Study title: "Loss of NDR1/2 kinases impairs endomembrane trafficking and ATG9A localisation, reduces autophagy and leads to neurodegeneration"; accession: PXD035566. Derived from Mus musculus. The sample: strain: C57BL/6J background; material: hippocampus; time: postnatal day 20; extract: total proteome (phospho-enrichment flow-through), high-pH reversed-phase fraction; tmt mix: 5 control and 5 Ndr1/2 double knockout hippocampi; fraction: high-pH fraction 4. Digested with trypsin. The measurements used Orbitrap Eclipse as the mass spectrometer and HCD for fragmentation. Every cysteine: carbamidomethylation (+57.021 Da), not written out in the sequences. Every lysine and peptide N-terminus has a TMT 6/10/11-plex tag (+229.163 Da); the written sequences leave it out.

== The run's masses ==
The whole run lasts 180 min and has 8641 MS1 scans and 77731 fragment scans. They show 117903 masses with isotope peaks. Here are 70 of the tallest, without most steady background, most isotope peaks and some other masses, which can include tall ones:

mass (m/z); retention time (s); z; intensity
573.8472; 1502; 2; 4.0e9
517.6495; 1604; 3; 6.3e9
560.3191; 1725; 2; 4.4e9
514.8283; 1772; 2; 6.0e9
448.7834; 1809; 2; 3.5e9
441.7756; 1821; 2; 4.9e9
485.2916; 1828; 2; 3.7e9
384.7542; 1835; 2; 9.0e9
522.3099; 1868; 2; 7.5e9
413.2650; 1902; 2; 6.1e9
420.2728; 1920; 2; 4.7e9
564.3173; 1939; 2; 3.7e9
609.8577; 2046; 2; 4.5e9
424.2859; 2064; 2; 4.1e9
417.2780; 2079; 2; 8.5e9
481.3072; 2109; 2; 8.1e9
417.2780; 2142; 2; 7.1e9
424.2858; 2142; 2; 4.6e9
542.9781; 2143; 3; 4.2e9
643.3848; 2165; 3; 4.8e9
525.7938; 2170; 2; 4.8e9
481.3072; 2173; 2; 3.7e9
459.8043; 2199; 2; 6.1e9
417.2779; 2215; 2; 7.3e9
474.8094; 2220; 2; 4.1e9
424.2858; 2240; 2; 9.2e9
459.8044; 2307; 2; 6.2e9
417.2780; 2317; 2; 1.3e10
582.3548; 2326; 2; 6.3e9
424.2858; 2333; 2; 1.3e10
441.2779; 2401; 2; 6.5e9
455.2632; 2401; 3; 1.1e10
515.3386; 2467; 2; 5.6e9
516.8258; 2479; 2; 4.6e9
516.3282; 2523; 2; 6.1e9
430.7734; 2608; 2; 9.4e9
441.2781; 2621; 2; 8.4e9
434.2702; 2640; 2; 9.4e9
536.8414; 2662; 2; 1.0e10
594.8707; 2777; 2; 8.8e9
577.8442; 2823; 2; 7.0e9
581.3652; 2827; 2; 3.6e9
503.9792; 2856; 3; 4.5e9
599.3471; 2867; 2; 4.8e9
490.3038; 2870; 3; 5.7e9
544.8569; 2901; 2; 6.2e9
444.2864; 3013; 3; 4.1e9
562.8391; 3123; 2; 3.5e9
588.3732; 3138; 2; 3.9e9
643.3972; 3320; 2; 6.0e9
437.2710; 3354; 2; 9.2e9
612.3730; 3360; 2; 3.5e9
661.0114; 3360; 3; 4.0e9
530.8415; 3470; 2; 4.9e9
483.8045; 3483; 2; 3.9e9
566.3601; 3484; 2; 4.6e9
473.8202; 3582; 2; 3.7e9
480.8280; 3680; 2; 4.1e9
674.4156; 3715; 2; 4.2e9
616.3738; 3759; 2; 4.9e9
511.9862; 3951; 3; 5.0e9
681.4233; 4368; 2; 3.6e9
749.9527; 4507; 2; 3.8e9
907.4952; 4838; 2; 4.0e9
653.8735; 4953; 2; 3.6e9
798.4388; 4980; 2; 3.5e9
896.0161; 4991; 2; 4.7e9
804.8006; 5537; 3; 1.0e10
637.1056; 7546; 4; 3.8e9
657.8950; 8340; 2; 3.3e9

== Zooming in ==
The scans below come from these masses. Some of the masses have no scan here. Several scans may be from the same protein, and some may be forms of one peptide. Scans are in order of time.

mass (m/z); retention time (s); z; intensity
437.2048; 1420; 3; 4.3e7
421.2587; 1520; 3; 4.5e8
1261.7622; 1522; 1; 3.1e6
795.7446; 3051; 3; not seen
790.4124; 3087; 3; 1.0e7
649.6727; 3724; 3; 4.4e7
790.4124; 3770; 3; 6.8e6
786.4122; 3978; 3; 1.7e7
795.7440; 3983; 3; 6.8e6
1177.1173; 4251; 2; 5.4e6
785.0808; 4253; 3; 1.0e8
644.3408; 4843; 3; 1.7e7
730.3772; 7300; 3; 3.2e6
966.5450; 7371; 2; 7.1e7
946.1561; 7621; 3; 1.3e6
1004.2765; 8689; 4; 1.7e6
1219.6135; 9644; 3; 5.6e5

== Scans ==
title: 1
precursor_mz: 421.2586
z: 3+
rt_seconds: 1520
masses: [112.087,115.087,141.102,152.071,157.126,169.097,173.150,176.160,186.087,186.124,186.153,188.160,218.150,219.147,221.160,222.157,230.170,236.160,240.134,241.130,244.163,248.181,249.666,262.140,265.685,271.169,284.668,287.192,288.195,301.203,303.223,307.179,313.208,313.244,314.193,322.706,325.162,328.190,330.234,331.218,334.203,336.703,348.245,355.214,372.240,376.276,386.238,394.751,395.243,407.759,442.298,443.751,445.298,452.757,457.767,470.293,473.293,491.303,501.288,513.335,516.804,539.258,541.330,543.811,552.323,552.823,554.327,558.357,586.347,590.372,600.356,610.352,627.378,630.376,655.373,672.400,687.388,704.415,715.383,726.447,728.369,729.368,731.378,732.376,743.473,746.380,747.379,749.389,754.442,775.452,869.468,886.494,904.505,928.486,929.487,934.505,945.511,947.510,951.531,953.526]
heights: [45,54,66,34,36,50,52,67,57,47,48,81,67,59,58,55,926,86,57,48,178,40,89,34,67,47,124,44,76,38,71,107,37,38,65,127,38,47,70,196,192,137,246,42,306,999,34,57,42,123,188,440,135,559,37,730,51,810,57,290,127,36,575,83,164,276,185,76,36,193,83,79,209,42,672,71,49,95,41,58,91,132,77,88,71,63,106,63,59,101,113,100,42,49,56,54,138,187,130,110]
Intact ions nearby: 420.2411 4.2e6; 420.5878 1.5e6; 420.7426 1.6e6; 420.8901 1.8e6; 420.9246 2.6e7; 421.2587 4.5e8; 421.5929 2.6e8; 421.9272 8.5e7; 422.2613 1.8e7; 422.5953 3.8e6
Sequence: TRANVDK
Assignment confidence: almost certain, 99%
Other candidates: -
Matched peaks: 112.09 [R-NH3 immonium], 186.09 [internal-AN], 230.17 [whole tag], 244.16 [b2++], 271.17 [b3-NH3++], 303.22 [a1+], 328.19 [b4-NH3++], 331.22 [b1+], 336.70 [b4++], 376.28 [y1+], 386.24 [b5++], 443.75 [b6++], 457.77 [y6-NH3++], 470.29 [b2-NH3+], 473.29 [y2-H2O+], 491.30 [y2+], 541.33 [b3-NH3+], 558.36 [b3+], 590.37 [y3+], 655.37 [b4-NH3+], 672.40 [b4+], 687.39 [y4-NH3+], 704.42 [y4+], 754.44 [b5-NH3+], 775.45 [y5+], 869.47 [b6-NH3+], 886.49 [b6+]

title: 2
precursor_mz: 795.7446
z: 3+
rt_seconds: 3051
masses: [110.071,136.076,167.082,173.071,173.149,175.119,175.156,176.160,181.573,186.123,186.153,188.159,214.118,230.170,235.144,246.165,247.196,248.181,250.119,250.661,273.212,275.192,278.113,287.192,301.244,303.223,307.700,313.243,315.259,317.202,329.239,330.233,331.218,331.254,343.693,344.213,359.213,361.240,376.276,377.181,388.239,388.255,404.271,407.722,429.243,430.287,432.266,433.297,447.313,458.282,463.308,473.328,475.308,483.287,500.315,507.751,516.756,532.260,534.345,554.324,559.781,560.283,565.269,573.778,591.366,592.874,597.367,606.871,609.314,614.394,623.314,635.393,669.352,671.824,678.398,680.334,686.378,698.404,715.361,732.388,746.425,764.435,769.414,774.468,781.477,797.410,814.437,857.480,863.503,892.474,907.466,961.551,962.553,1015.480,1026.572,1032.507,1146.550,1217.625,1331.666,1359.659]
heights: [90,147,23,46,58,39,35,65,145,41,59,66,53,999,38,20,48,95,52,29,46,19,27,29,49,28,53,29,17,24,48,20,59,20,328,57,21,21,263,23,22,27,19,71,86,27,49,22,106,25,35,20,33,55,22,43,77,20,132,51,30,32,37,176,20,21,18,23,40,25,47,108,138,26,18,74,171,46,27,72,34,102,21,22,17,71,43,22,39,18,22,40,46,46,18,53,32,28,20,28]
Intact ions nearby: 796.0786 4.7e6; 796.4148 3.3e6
Sequence: NRADQW[Dioxidation]NVNYVETSAK
Assignment confidence: highly likely, 90%
Other candidates: -
Matched peaks: 136.08 [Y immonium], 186.12 [internal-NV-CO], 214.12 [internal-NV], 230.17 [whole tag], 250.12 [internal-NY-CO], 250.66 [b2++], 278.11 [internal-NY], 343.69 [b4++], 344.21 [b1+], 376.28 [y1+], 377.18 [internal-VNY], 407.72 [b5++], 430.29 [y2-NH3+], 447.31 [y2+], 483.29 [b2-NH3+], 500.32 [b2+], 507.75 [b6-H2O++], 516.76 [b6++], 534.35 [y3+], 554.32 [b3-NH3+], 565.27 [b7-NH3++], 573.78 [b7++], 623.31 [b8++], 635.39 [y4+], 669.35 [b4-NH3+], 671.82 [b9-NH3++], 680.33 [b9++], 686.38 [b4+], 746.43 [y5-H2O+], 764.44 [y5+], 797.41 [b5-NH3+], 814.44 [b5+], 863.50 [y6+], 1015.48 [b6-NH3+], 1026.57 [y7+], 1032.51 [b6+], 1146.55 [b7+], 1331.67 [a9+], 1359.66 [b9+]

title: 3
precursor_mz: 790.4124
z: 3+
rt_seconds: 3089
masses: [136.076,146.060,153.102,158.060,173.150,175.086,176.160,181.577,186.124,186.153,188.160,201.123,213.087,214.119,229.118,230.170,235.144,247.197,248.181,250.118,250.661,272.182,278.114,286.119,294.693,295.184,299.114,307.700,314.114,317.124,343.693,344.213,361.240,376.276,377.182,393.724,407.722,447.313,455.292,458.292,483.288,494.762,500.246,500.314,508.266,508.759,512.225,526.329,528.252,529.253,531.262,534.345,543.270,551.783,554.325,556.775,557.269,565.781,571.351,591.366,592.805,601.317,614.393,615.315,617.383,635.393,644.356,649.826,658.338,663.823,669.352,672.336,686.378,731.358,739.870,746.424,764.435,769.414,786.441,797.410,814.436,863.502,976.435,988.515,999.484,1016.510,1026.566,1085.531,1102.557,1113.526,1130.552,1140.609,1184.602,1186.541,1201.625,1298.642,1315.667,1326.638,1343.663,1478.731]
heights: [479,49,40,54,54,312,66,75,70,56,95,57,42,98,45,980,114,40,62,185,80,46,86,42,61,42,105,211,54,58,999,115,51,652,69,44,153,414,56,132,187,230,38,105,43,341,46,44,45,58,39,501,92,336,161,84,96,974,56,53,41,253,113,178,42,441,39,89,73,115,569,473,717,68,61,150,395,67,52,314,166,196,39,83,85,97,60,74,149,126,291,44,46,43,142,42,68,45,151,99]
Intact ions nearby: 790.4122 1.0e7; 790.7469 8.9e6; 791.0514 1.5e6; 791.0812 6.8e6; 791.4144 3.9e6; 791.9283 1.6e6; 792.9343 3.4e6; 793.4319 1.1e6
Relative to scan 2, this peptide measures about 16.00 Da lighter. Shared peaks include that scan's b5++, y1+, y2+, y3+, y4+, y5+, y6+ and y7+. Shifted by that mass, divided by the ion's charge: that scan's b6+ to 1016.51, b6++ to 508.76, b7+ to 1130.55, b7++ to 565.78, b8++ to 615.32.
Sequence: NRADQW[Oxidation]NVNYVETSAK
Assignment confidence: highly likely, 90%
Other candidates: -
Matched peaks: 136.08 [Y immonium], 186.12 [internal-NV-CO], 201.12 [internal-VE-CO], 214.12 [internal-NV], 229.12 [internal-VE], 230.17 [whole tag], 250.12 [internal-NY-CO], 250.66 [b2++], 278.11 [internal-NY], 317.12 [internal-W[Oxidation]N], 343.69 [b4++], 344.21 [b1+], 376.28 [y1+], 377.18 [internal-VNY], 407.72 [b5++], 447.31 [y2+], 483.29 [b2-NH3+], 500.25 [b6-NH3++], 500.31 [b2+], 508.76 [b6++], 534.35 [y3+], 554.33 [b3-NH3+], 556.78 [b7-H2O++], 557.27 [b7-NH3++], 565.78 [b7++], 571.35 [b3+], 615.32 [b8++], 617.38 [y4-H2O+], 635.39 [y4+], 663.82 [b9-NH3++], 669.35 [b4-NH3+], 672.34 [b9++], 686.38 [b4+], 746.42 [y5-H2O+], 764.44 [y5+], 786.44 [a5+], 797.41 [b5-NH3+], 814.44 [b5+], 863.50 [y6+], 988.52 [a6+], 999.48 [b6-NH3+], 1016.51 [b6+], 1026.57 [y7+], 1102.56 [a7+], 1113.53 [b7-NH3+], 1130.55 [b7+], 1140.61 [y8+], 1315.67 [a9+], 1326.64 [b9-NH3+], 1343.66 [b9+]

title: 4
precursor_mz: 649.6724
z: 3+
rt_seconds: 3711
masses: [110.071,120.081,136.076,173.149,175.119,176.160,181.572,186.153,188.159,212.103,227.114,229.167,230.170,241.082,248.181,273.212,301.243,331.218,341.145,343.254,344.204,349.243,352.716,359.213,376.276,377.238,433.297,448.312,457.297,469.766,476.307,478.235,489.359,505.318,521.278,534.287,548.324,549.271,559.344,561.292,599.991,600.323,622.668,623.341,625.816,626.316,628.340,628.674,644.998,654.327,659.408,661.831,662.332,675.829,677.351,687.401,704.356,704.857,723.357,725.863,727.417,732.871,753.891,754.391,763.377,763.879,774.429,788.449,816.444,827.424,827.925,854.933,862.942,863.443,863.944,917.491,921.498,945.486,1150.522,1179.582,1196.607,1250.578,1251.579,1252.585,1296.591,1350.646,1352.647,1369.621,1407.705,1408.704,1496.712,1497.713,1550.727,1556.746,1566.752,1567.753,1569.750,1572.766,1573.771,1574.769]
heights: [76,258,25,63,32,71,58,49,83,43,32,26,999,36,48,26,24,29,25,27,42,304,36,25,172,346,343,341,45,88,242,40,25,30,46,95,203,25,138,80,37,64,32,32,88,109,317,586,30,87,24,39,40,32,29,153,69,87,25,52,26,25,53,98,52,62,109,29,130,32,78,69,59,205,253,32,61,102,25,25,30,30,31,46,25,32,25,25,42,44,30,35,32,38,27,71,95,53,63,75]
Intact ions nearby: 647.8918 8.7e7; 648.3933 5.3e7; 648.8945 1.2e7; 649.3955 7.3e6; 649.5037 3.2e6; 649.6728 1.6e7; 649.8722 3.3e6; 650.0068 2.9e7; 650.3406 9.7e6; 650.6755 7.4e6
Sequence: FVM[Oxidation]QEEFSRDGK
Assignment confidence: almost certain, 99%
Other candidates: -
Matched peaks: 120.08 [F immonium], 230.17 [whole tag], 344.20 [y4-NH3++], 349.24 [a1+], 352.72 [y4++], 376.28 [y1+], 377.24 [b1+], 433.30 [y2+], 448.31 [a2+], 469.77 [y6++], 476.31 [b2+], 534.29 [y7++], 548.32 [y3+], 559.34 [b3-CH4SO+], 623.34 [b3+], 628.34 [precursor-CH4SO+++], 628.67 [precursor-CH4SO+++ isotope], 654.33 [y9-NH3++], 687.40 [y4-NH3+], 774.43 [y5-NH3+], 816.44 [b5-CH4SO+], 921.50 [y6-NH3+], 945.49 [b6-CH4SO+], 1179.58 [y8-NH3+], 1196.61 [y8+], 1407.71 [y10-CH4SO+], 1408.70 [y10-CH4SO+ isotope], 1496.71 [b10-H2O+], 1497.71 [b10-H2O+ isotope]

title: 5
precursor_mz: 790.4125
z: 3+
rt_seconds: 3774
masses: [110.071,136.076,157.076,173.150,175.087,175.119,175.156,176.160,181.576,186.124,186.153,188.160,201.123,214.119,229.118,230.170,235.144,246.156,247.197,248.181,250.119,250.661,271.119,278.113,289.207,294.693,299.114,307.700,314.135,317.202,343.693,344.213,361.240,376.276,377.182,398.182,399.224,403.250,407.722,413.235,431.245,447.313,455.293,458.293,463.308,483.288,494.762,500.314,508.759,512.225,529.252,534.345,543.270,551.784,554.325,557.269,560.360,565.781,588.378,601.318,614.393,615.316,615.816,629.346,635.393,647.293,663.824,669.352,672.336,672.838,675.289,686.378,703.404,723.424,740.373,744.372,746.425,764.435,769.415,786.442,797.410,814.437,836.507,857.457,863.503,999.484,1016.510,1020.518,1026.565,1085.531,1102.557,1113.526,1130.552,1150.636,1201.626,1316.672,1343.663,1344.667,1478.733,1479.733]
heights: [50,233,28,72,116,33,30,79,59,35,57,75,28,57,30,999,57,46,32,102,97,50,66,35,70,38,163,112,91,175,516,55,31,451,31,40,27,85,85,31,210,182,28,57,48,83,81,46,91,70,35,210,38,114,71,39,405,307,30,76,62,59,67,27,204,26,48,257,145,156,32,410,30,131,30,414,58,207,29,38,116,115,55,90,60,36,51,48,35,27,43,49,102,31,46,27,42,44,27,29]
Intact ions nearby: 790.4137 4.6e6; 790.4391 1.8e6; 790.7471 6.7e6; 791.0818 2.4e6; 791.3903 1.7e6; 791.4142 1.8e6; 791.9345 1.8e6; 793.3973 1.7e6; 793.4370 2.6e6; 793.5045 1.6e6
The same precursor as scan 3, but 11 min later. The peaks in common include that scan's b9++, y1+, y2+, y3+, y4+, y5+, y6+ and y7+.
Sequence: NRADQW[Oxidation]NVNYVETSAK
Assignment confidence: highly likely, 90%
Other candidates: -
Matched peaks: 136.08 [Y immonium], 186.12 [internal-NV-CO], 201.12 [internal-VE-CO], 214.12 [internal-NV], 229.12 [internal-VE], 230.17 [whole tag], 250.12 [internal-NY-CO], 250.66 [b2++], 278.11 [internal-NY], 343.69 [b4++], 344.21 [b1+], 376.28 [y1+], 377.18 [internal-VNY], 407.72 [b5++], 447.31 [y2+], 483.29 [b2-NH3+], 500.31 [b2+], 508.76 [b6++], 534.35 [y3+], 554.33 [b3-NH3+], 557.27 [b7-NH3++], 565.78 [b7++], 615.32 [b8++], 615.82 [b8++ isotope], 635.39 [y4+], 663.82 [b9-NH3++], 669.35 [b4-NH3+], 672.34 [b9++], 672.84 [b9++ isotope], 686.38 [b4+], 746.43 [y5-H2O+], 764.44 [y5+], 786.44 [a5+], 797.41 [b5-NH3+], 814.44 [b5+], 863.50 [y6+], 999.48 [b6-NH3+], 1016.51 [b6+], 1026.57 [y7+], 1102.56 [a7+], 1113.53 [b7-NH3+], 1130.55 [b7+], 1343.66 [b9+], 1344.67 [b9+ isotope]

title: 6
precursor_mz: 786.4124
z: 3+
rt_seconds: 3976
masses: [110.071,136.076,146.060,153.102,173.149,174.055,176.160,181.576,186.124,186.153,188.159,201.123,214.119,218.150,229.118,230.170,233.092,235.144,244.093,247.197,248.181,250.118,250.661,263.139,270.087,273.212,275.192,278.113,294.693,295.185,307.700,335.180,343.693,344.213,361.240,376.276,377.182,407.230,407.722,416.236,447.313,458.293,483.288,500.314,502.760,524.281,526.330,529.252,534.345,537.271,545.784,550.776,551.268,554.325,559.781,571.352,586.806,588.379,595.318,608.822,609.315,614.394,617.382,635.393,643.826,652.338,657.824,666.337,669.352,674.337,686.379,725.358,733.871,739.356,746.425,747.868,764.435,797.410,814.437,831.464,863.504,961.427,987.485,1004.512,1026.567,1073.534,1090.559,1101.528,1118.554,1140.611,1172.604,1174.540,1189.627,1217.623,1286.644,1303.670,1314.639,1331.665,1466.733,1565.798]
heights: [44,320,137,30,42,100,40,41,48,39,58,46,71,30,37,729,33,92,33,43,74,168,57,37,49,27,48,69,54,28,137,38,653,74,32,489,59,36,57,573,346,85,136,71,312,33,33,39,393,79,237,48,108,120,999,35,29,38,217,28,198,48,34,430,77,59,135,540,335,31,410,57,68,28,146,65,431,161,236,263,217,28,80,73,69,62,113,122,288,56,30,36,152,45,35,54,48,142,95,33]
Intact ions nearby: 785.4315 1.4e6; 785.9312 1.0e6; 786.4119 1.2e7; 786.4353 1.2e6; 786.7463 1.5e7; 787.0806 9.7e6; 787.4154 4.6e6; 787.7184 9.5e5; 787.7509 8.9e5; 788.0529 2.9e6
Compared with scan 3, the neutral mass is about 12.00 Da lighter. Recurring here: scan 3's y1+, y2+, y3+, y4+, y5+, y6+, y7+ and y8+. Shifted by that mass, divided by the ion's charge: scan 3's b6+ to 1004.51, b6++ to 502.76, b7+ to 1118.55, b7++ to 559.78, b8++ to 609.32.
Sequence: NRADQW[Trp->Kynurenin]NVNYVETSAK
Assignment confidence: highly likely, 90%
Other candidates: -
Matched peaks: 136.08 [Y immonium], 186.12 [internal-NV-CO], 201.12 [internal-VE-CO], 214.12 [internal-NV], 229.12 [internal-VE], 230.17 [whole tag], 235.14 [internal-YV-CO], 244.09 [internal-DQ], 250.12 [internal-NY-CO], 250.66 [b2++], 263.14 [internal-YV], 278.11 [internal-NY], 335.18 [b4-NH3++], 343.69 [b4++], 344.21 [b1+], 376.28 [y1+], 377.18 [internal-VNY], 407.72 [b5++], 447.31 [y2+], 483.29 [b2-NH3+], 500.31 [b2+], 502.76 [b6++], 534.35 [y3+], 550.78 [b7-H2O++], 551.27 [b7-NH3++], 554.33 [b3-NH3+], 559.78 [b7++], 571.35 [b3+], 609.32 [b8++], 617.38 [y4-H2O+], 635.39 [y4+], 657.82 [b9-NH3++], 666.34 [b9++], 669.35 [b4-NH3+], 686.38 [b4+], 739.36 [b10-NH3++], 746.43 [y5-H2O+], 747.87 [b10++], 764.44 [y5+], 797.41 [b11++], 814.44 [b5+], 863.50 [y6+], 987.49 [b6-NH3+], 1004.51 [b6+], 1026.57 [y7+], 1090.56 [a7+], 1101.53 [b7-NH3+], 1118.55 [b7+], 1140.61 [y8+], 1189.63 [a8+], 1217.62 [b8+], 1303.67 [a9+], 1314.64 [b9-NH3+], 1331.67 [b9+]

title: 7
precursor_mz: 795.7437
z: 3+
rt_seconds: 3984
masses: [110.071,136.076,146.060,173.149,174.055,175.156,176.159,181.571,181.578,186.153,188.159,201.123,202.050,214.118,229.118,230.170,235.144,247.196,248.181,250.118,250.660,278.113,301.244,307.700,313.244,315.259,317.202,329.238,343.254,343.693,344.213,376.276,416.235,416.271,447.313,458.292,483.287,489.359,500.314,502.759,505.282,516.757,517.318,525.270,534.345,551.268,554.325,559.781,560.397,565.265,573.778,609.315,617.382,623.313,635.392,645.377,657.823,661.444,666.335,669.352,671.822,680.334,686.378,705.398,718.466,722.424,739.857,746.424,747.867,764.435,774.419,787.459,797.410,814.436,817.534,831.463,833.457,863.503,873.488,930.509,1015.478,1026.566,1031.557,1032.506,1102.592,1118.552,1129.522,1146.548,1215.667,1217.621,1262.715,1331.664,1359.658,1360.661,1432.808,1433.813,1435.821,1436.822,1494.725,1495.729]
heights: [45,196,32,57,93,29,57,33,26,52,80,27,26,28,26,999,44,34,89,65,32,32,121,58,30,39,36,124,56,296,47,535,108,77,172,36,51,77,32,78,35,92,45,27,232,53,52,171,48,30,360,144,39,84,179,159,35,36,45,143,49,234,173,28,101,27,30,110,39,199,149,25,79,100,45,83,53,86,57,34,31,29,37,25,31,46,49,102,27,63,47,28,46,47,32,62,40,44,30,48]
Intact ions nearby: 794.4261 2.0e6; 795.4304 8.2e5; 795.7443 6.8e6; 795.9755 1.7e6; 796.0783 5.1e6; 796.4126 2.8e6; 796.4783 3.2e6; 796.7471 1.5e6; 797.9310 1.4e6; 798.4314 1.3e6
Same precursor as scan 2, but 16 min later. Recurring here: scan 2's b9++, y1+, y2+, y3+, y4+, y5+, y6+ and y7+.
Sequence: NRADQW[Dioxidation]NVNYVETSAK
Assignment confidence: highly likely, 90%
Other candidates: -
Matched peaks: 136.08 [Y immonium], 201.12 [internal-VE-CO], 214.12 [internal-NV], 229.12 [internal-VE], 230.17 [whole tag], 250.12 [internal-NY-CO], 250.66 [b2++], 278.11 [internal-NY], 343.69 [b4++], 344.21 [b1+], 376.28 [y1+], 447.31 [y2+], 483.29 [b2-NH3+], 500.31 [b2+], 516.76 [b6++], 517.32 [y3-NH3+], 534.35 [y3+], 554.33 [b3-NH3+], 565.27 [b7-NH3++], 573.78 [b7++], 617.38 [y4-H2O+], 623.31 [b8++], 635.39 [y4+], 669.35 [b4-NH3+], 671.82 [b9-NH3++], 680.33 [b9++], 686.38 [b4+], 746.42 [y5-H2O+], 764.44 [y5+], 797.41 [b5-NH3+], 814.44 [b5+], 863.50 [y6+], 1015.48 [b6-NH3+], 1026.57 [y7+], 1032.51 [b6+], 1118.55 [a7+], 1129.52 [b7-NH3+], 1146.55 [b7+], 1331.66 [a9+], 1359.66 [b9+], 1360.66 [b9+ isotope]

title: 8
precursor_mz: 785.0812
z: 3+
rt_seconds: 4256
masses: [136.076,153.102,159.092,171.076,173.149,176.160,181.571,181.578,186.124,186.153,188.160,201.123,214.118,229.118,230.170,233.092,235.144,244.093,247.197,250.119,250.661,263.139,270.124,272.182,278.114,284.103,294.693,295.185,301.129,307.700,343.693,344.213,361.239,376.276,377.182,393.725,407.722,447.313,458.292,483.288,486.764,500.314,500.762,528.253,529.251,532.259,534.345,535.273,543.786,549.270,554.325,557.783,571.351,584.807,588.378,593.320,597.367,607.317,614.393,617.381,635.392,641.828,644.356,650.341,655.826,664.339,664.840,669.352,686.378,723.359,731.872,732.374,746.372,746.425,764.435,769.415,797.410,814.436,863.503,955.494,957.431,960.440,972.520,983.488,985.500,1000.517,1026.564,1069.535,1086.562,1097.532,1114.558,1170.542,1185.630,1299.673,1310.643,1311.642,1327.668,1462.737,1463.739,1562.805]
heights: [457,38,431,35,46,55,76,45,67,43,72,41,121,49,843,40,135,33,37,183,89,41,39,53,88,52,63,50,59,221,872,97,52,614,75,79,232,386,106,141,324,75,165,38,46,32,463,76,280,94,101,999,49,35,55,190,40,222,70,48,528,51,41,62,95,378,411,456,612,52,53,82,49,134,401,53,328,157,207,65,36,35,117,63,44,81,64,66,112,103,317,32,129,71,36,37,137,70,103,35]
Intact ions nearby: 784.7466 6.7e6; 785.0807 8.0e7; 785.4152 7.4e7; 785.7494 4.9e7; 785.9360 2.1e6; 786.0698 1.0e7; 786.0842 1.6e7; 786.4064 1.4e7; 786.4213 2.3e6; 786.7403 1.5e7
Against scan 6, this peptide measures about 3.99 Da lighter. Shared peaks include that scan's b5++, y1+, y2+, y3+, y4+, y5+, y6+ and y7+. Moved by the same mass, divided by the ion's charge: that scan's b6+ to 1000.52, b6++ to 500.76, b7+ to 1114.56, b7++ to 557.78, b8++ to 607.32.
Sequence: NRADQWNVNYVETSAK
Assignment confidence: almost certain, 99%
Other candidates: -
Matched peaks: 136.08 [Y immonium], 159.09 [W immonium], 186.12 [internal-NV-CO], 201.12 [internal-VE-CO], 214.12 [internal-NV], 229.12 [internal-VE], 230.17 [whole tag], 235.14 [internal-YV-CO], 244.09 [internal-DQ], 250.12 [internal-NY-CO], 250.66 [b2++], 263.14 [internal-YV], 278.11 [internal-NY], 301.13 [internal-WN], 343.69 [b4++], 344.21 [b1+], 376.28 [y1+], 377.18 [internal-VNY], 407.72 [b5++], 447.31 [y2+], 483.29 [b2-NH3+], 500.31 [b2+], 500.76 [b6++], 528.25 [internal-QWNV], 534.35 [y3+], 549.27 [b7-NH3++], 554.33 [b3-NH3+], 557.78 [b7++], 571.35 [b3+], 607.32 [b8++], 617.38 [y4-H2O+], 635.39 [y4+], 655.83 [b9-NH3++], 664.34 [b9++], 664.84 [b9++ isotope], 669.35 [b4-NH3+], 686.38 [b4+], 746.43 [y5-H2O+], 764.44 [y5+], 797.41 [b5-NH3+], 814.44 [b5+], 863.50 [y6+], 972.52 [a6+], 983.49 [b6-NH3+], 1000.52 [b6+], 1026.56 [y7+], 1086.56 [a7+], 1097.53 [b7-NH3+], 1114.56 [b7+], 1299.67 [a9+], 1310.64 [b9-NH3+], 1311.64 [b9-NH3+ isotope], 1327.67 [b9+]

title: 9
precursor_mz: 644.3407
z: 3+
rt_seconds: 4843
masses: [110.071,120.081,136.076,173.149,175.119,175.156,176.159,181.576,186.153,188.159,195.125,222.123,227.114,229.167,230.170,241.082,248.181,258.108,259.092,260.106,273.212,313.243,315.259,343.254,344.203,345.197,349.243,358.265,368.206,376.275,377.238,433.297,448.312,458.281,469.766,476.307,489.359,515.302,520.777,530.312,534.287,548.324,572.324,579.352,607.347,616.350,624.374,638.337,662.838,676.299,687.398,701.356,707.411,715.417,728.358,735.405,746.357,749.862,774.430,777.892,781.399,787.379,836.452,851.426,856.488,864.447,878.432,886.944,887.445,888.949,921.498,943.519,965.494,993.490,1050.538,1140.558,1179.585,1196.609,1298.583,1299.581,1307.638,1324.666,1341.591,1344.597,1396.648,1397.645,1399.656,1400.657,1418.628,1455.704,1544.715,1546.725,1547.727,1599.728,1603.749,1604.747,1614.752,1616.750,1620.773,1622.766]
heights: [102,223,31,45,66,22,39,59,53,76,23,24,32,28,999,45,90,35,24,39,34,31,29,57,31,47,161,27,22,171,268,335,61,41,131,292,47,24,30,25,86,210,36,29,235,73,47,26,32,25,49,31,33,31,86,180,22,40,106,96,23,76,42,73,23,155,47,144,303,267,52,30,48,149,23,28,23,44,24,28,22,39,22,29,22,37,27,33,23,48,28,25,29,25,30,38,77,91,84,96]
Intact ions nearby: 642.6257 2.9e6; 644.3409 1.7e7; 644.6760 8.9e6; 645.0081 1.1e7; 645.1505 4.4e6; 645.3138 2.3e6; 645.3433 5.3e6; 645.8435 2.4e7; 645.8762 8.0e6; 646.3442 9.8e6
Against scan 4, this peptide measures about 16.00 Da lighter. The peaks in common include scan 4's b1+, b2+, y1+, y2+, y3+, y6++, y7++ and y8+. Moved by the same mass: that scan's b3+ to 607.35.
Sequence: FVMQEEFSRDGK
Assignment confidence: almost certain, 99%
Other candidates: -
Matched peaks: 120.08 [F immonium], 230.17 [whole tag], 241.08 [internal-EE-H2O], 258.11 [internal-QE], 259.09 [internal-EE], 260.11 [internal-MQ], 344.20 [y4-NH3++], 349.24 [a1+], 358.27 [y1-H2O+], 376.28 [y1+], 377.24 [b1+], 433.30 [y2+], 448.31 [a2+], 469.77 [y6++], 476.31 [b2+], 530.31 [y3-H2O+], 534.29 [y7++], 548.32 [y3+], 579.35 [a3+], 607.35 [b3+], 638.34 [precursor-H2O+++], 662.84 [y9++], 687.40 [y4-NH3+], 707.41 [a4+], 728.36 [y10++], 735.41 [b4+], 749.86 [b10++], 774.43 [y5-NH3+], 777.89 [y11++], 836.45 [a5+], 864.45 [b5+], 921.50 [y6-NH3+], 965.49 [a6+], 993.49 [b6+], 1050.54 [y7-NH3+], 1140.56 [b7+], 1179.59 [y8-NH3+], 1196.61 [y8+], 1307.64 [y9-NH3+], 1324.67 [y9+], 1455.70 [y10+]

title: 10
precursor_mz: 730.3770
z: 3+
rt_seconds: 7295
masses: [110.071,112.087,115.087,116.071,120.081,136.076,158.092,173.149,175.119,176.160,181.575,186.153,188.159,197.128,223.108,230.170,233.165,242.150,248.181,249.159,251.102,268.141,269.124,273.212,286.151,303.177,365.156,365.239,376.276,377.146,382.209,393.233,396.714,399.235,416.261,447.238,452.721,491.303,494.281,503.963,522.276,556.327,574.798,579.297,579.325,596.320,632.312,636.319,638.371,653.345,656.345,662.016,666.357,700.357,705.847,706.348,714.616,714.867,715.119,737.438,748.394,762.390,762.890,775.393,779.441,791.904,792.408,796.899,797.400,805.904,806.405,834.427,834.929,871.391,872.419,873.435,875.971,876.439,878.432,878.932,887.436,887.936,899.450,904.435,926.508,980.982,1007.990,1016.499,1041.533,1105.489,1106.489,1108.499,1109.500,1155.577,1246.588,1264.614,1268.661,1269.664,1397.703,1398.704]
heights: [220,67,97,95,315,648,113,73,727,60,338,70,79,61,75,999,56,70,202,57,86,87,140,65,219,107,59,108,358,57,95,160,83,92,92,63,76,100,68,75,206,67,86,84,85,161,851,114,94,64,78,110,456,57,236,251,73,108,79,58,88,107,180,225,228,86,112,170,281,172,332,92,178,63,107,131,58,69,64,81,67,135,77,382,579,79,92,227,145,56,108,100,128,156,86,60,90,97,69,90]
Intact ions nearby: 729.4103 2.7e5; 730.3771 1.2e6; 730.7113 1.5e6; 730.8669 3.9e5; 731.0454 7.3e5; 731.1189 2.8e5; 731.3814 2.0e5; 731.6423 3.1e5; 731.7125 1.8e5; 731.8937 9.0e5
Sequence: YEGGRELNDFISYLQR
Assignment confidence: almost certain, 99%
Other candidates: -
Matched peaks: 112.09 [R-NH3 immonium], 120.08 [F immonium], 136.08 [Y immonium], 158.09 [y1-NH3+], 175.12 [y1+], 223.11 [internal-SY-CO], 230.17 [whole tag], 242.15 [internal-LQ], 251.10 [internal-SY], 286.15 [y2-NH3+], 303.18 [y2+], 365.24 [a1+], 377.15 [internal-NDF], 393.23 [b1+], 396.71 [b5++], 399.24 [y3-NH3+], 416.26 [y3+], 452.72 [b6-NH3++], 494.28 [a2+], 522.28 [b2+], 574.80 [b8++], 579.30 [b3+], 579.33 [y4+], 632.31 [b9++], 636.32 [b4+], 666.36 [y5+], 705.85 [b10++], 706.35 [b10++ isotope], 762.39 [b11++], 762.89 [b11++ isotope], 775.39 [b5-NH3+], 779.44 [y6+], 796.90 [b12-H2O++], 797.40 [b12-H2O++ isotope], 805.90 [b12++], 806.41 [b12++ isotope], 834.43 [y14++], 834.93 [y14++ isotope], 878.43 [b13-H2O++], 878.93 [b13-H2O++ isotope], 887.44 [b13++], 887.94 [b13++ isotope], 904.44 [b6-NH3+], 926.51 [y7+], 1041.53 [y8+], 1155.58 [y9+], 1246.59 [b9-NH3+], 1268.66 [y10+], 1269.66 [y10+ isotope], 1397.70 [y11+], 1398.70 [y11+ isotope]

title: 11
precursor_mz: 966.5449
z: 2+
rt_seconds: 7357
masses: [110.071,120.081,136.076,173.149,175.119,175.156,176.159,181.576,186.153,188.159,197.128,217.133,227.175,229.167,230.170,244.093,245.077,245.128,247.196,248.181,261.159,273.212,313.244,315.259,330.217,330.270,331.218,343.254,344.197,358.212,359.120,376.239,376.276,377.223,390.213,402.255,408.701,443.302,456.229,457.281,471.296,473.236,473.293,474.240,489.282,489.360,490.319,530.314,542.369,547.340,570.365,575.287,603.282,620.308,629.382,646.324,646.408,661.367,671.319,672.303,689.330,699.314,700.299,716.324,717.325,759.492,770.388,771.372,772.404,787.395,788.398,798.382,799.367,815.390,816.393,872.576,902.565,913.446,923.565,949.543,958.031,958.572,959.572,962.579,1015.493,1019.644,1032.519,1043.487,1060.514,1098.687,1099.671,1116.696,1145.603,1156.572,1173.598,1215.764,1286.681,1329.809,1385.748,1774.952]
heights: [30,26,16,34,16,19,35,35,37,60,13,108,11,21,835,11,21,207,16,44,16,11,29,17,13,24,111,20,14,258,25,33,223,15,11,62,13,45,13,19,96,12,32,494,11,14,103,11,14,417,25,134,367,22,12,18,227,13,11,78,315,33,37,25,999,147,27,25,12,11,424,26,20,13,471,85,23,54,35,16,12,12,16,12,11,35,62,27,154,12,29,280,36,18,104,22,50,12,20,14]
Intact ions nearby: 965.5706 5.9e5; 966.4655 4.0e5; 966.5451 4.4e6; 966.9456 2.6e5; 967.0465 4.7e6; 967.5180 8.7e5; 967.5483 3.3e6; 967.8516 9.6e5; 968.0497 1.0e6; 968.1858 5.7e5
Sequence: EDENVPFLLVGNK
Assignment confidence: almost certain, 99%
Other candidates: -
Matched peaks: 120.08 [F immonium], 197.13 [internal-VP], 217.13 [internal-PF-CO], 227.18 [internal-LL], 230.17 [whole tag], 244.09 [internal-EN], 245.08 [internal-DE], 245.13 [internal-PF], 261.16 [internal-FL], 331.22 [a1+], 344.20 [internal-VPF], 358.21 [internal-PFL], 359.12 [internal-DEN], 376.28 [y1+], 456.23 [b2-H2O+], 457.28 [internal-VPFL], 471.30 [internal-PFLL], 473.29 [y2-NH3+], 474.24 [b2+], 490.32 [y2+], 530.31 [y3-NH3+], 547.34 [y3+], 570.37 [internal-PFLLV], 575.29 [a3+], 603.28 [b3+], 629.38 [y4-NH3+], 646.41 [y4+], 689.33 [a4+], 699.31 [b4-H2O+], 700.30 [b4-NH3+], 717.33 [b4+], 759.49 [y5+], 788.40 [a5+], 798.38 [b5-H2O+], 799.37 [b5-NH3+], 816.39 [b5+], 872.58 [y6+], 913.45 [b6+], 958.03 [precursor-NH3++], 1019.64 [y7+], 1032.52 [a7+], 1043.49 [b7-NH3+], 1060.51 [b7+], 1099.67 [y8-NH3+], 1116.70 [y8+], 1145.60 [a8+], 1156.57 [b8-NH3+], 1173.60 [b8+], 1215.76 [y9+], 1286.68 [b9+], 1329.81 [y10+], 1385.75 [b10+]

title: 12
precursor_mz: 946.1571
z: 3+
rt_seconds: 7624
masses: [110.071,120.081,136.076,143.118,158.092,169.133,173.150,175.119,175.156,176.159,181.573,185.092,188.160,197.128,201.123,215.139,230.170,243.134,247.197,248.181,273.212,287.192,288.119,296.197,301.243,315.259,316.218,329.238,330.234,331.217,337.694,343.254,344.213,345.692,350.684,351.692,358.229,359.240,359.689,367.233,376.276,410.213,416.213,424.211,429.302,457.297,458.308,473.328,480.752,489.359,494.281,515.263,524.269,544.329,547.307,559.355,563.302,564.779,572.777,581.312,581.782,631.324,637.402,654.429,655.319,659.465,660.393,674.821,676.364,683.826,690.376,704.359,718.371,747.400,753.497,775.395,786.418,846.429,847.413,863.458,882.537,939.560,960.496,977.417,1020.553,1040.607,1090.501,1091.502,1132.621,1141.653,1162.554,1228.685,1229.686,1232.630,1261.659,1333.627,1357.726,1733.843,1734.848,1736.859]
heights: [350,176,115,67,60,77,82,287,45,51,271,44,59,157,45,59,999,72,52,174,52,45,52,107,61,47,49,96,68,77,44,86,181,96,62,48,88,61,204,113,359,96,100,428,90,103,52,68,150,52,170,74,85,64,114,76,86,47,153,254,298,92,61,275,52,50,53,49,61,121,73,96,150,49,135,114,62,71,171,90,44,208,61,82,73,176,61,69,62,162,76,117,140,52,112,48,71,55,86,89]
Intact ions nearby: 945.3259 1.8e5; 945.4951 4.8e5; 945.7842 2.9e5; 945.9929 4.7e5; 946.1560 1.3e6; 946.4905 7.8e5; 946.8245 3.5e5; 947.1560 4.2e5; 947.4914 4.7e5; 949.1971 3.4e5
Sequence: unidentified

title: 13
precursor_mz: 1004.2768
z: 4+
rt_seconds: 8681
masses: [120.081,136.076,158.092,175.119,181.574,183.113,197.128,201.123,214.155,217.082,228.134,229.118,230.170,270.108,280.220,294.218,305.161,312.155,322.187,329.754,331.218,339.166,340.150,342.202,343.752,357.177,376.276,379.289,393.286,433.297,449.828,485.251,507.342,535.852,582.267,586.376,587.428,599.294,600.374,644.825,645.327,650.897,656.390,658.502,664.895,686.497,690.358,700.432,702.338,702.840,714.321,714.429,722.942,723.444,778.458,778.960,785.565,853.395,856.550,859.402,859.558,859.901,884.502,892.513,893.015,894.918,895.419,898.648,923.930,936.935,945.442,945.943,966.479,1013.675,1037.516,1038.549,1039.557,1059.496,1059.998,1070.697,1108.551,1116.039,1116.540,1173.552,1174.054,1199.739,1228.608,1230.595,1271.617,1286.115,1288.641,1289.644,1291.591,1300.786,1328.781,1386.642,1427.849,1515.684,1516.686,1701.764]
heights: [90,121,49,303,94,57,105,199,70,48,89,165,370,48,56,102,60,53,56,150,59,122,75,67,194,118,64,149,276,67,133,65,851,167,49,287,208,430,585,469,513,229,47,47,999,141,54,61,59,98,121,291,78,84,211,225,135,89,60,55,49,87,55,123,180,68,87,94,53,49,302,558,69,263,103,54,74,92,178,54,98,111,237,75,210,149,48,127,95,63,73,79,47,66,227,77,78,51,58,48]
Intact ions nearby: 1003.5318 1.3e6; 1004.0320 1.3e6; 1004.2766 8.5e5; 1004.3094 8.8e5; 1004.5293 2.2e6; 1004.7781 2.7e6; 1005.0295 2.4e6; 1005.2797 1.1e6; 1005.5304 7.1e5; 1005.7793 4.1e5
Sequence: KVVLDGEEVQIDILDTAGQEDYAAIRDNYFR
Assignment confidence: almost certain, 99%
Other candidates: -
Matched peaks: 120.08 [F immonium], 136.08 [Y immonium], 158.09 [y1-NH3+], 175.12 [y1+], 201.12 [internal-LD-CO], 217.08 [internal-DT], 228.13 [internal-VQ], 229.12 [internal-LD], 230.17 [whole tag], 294.22 [b1++], 305.16 [y2-NH3+], 322.19 [y2+], 339.17 [internal-EVQ-H2O], 342.20 [internal-IDI], 343.75 [b2++], 357.18 [internal-EVQ], 393.29 [b3++], 449.83 [b4++], 485.25 [y3+], 507.34 [b5++], 535.85 [b6++], 582.27 [y4-NH3+], 587.43 [b1+], 599.29 [y4+], 600.37 [b7++], 644.83 [y10++], 645.33 [y10++ isotope], 658.50 [a2+], 664.90 [b8++], 686.50 [b2+], 702.34 [y11++], 702.84 [y11++ isotope], 714.32 [y5+], 714.43 [b9++], 778.46 [b10++], 778.96 [b10++ isotope], 785.57 [b3+], 853.40 [y6-NH3+], 859.40 [y14++], 859.90 [y14++ isotope], 892.51 [b12++], 893.02 [b12++ isotope], 894.92 [y15++], 895.42 [y15++ isotope], 898.65 [b4+], 936.94 [y16-NH3++], 945.44 [y16++], 945.94 [y16++ isotope], 966.48 [y7-NH3+], 1013.68 [b5+], 1037.52 [y8-NH3+], 1059.50 [y18++], 1060.00 [y18++ isotope], 1070.70 [b6+], 1108.55 [y9-NH3+], 1116.04 [y19++], 1116.54 [y19++ isotope], 1173.55 [y20++], 1199.74 [b7+], 1271.62 [y10-NH3+], 1288.64 [y10+], 1289.64 [y10+ isotope], 1300.79 [a8+], 1328.78 [b8+], 1386.64 [y11-NH3+], 1427.85 [b9+], 1515.68 [y12-NH3+], 1516.69 [y12-NH3+ isotope]

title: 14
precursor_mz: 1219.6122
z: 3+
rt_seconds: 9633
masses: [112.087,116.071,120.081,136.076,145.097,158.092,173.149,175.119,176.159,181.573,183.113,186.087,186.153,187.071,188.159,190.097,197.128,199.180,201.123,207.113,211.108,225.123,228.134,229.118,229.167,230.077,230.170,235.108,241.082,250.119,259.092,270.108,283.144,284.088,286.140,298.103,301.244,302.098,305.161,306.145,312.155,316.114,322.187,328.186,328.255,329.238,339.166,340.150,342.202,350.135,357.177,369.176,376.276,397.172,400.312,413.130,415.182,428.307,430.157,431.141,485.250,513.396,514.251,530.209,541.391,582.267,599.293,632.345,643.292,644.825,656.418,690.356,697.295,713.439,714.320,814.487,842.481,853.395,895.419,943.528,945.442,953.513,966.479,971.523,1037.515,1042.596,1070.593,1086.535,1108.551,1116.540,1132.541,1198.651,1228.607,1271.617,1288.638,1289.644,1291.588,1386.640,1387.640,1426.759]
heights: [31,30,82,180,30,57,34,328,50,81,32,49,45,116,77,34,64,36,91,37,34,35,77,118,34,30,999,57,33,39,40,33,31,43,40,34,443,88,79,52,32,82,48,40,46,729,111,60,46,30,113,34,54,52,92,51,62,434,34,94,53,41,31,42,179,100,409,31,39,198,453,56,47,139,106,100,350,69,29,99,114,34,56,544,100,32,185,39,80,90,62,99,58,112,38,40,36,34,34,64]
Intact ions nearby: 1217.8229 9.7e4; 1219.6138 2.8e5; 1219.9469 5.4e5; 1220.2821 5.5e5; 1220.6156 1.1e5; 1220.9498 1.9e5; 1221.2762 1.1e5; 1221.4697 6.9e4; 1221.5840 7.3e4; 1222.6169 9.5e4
Against scan 13, this peptide measures about 357.26 Da lighter. The peaks in common include scan 13's y1+, y2+, y3+, y4+, y5+, y10+, y10++ and y16++. Shifted by that mass: scan 13's b2+ to 329.24 (b1+ here), b3+ to 428.31 (b2+ here), b4+ to 541.39 (b3+ here), b5+ to 656.42 (b4+ here), b6+ to 713.44 (b5+ here).
Sequence: VVLDGEEVQIDILDTAGQEDYAAIRDNYFR
Assignment confidence: almost certain, 99%
Other candidates: -
Matched peaks: 112.09 [R-NH3 immonium], 120.08 [F immonium], 136.08 [Y immonium], 158.09 [y1-NH3+], 175.12 [y1+], 186.09 [internal-GQ], 187.07 [internal-GE], 201.12 [internal-LD-CO], 207.11 [internal-YA-CO], 228.13 [internal-VQ], 229.12 [internal-LD], 230.08 [internal-DN], 230.17 [whole tag], 235.11 [internal-YA], 241.08 [internal-EE-H2O], 259.09 [internal-EE], 284.09 [internal-DGE-H2O], 286.14 [internal-LDG], 298.10 [internal-GEE-H2O], 301.24 [a1+], 302.10 [internal-DGE], 305.16 [y2-NH3+], 306.15 [internal-YAA], 316.11 [internal-GEE], 322.19 [y2+], 328.19 [internal-VLD], 329.24 [b1+], 339.17 [internal-EVQ-H2O], 342.20 [internal-IDI], 350.14 [internal-DYA], 357.18 [internal-EVQ], 400.31 [a2+], 415.18 [internal-LDGE], 428.31 [b2+], 430.16 [internal-GQED], 431.14 [internal-DGEE], 485.25 [y3+], 513.40 [a3+], 541.39 [b3+], 582.27 [y4-NH3+], 599.29 [y4+], 644.83 [y10++], 656.42 [b4+], 697.30 [y5-NH3+], 713.44 [b5+], 714.32 [y5+], 814.49 [a6+], 842.48 [b6+], 853.40 [y6-NH3+], 943.53 [a7+], 945.44 [y16++], 953.51 [b7-H2O+], 966.48 [y7-NH3+], 971.52 [b7+], 1037.52 [y8-NH3+], 1042.60 [a8+], 1070.59 [b8+], 1108.55 [y9-NH3+], 1198.65 [b9+], 1271.62 [y10-NH3+], 1288.64 [y10+], 1289.64 [y10+ isotope], 1386.64 [y11-NH3+], 1387.64 [y11-NH3+ isotope], 1426.76 [b11+]

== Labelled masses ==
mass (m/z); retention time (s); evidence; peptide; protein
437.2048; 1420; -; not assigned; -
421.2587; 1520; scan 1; TRANVDK; Rala (or a close relative)
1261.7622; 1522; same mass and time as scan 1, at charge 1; TRANVDK; Rala (or a close relative)
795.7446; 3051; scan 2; NRADQW[Dioxidation]NVNYVETSAK; Rala
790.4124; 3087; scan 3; NRADQW[Oxidation]NVNYVETSAK; Rala
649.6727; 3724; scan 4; FVM[Oxidation]QEEFSRDGK; Pdia3
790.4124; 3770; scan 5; NRADQW[Oxidation]NVNYVETSAK; Rala
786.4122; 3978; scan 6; NRADQW[Trp->Kynurenin]NVNYVETSAK; Rala
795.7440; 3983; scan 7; NRADQW[Dioxidation]NVNYVETSAK; Rala
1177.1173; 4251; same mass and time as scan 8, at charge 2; NRADQWNVNYVETSAK; Rala
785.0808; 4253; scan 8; NRADQWNVNYVETSAK; Rala
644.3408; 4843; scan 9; FVMQEEFSRDGK; Pdia3
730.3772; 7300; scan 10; YEGGRELNDFISYLQR; Pdia3
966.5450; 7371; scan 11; EDENVPFLLVGNK; Rala
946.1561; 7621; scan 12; not assigned; -
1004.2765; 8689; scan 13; KVVLDGEEVQIDILDTAGQEDYAAIRDNYFR; Rala (or a close relative)
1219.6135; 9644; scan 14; VVLDGEEVQIDILDTAGQEDYAAIRDNYFR; Rala (or a close relative)

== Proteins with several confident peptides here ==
- Scans 1, 2, 3, 5, 6, 7, 8, 11, 13 and 14: 5 peptides of Ras-related protein Ral-A (Rala, P63321). These scans cover residues 54-84, 116-128 and 144-166 of its 206 residues. 3 of the peptides could also come from a close relative.
- Scans 4, 9 and 10: 2 peptides of Protein disulfide-isomerase A3 (Pdia3, P27773). These scans cover residues 336-347 and 467-482 of its 505 residues.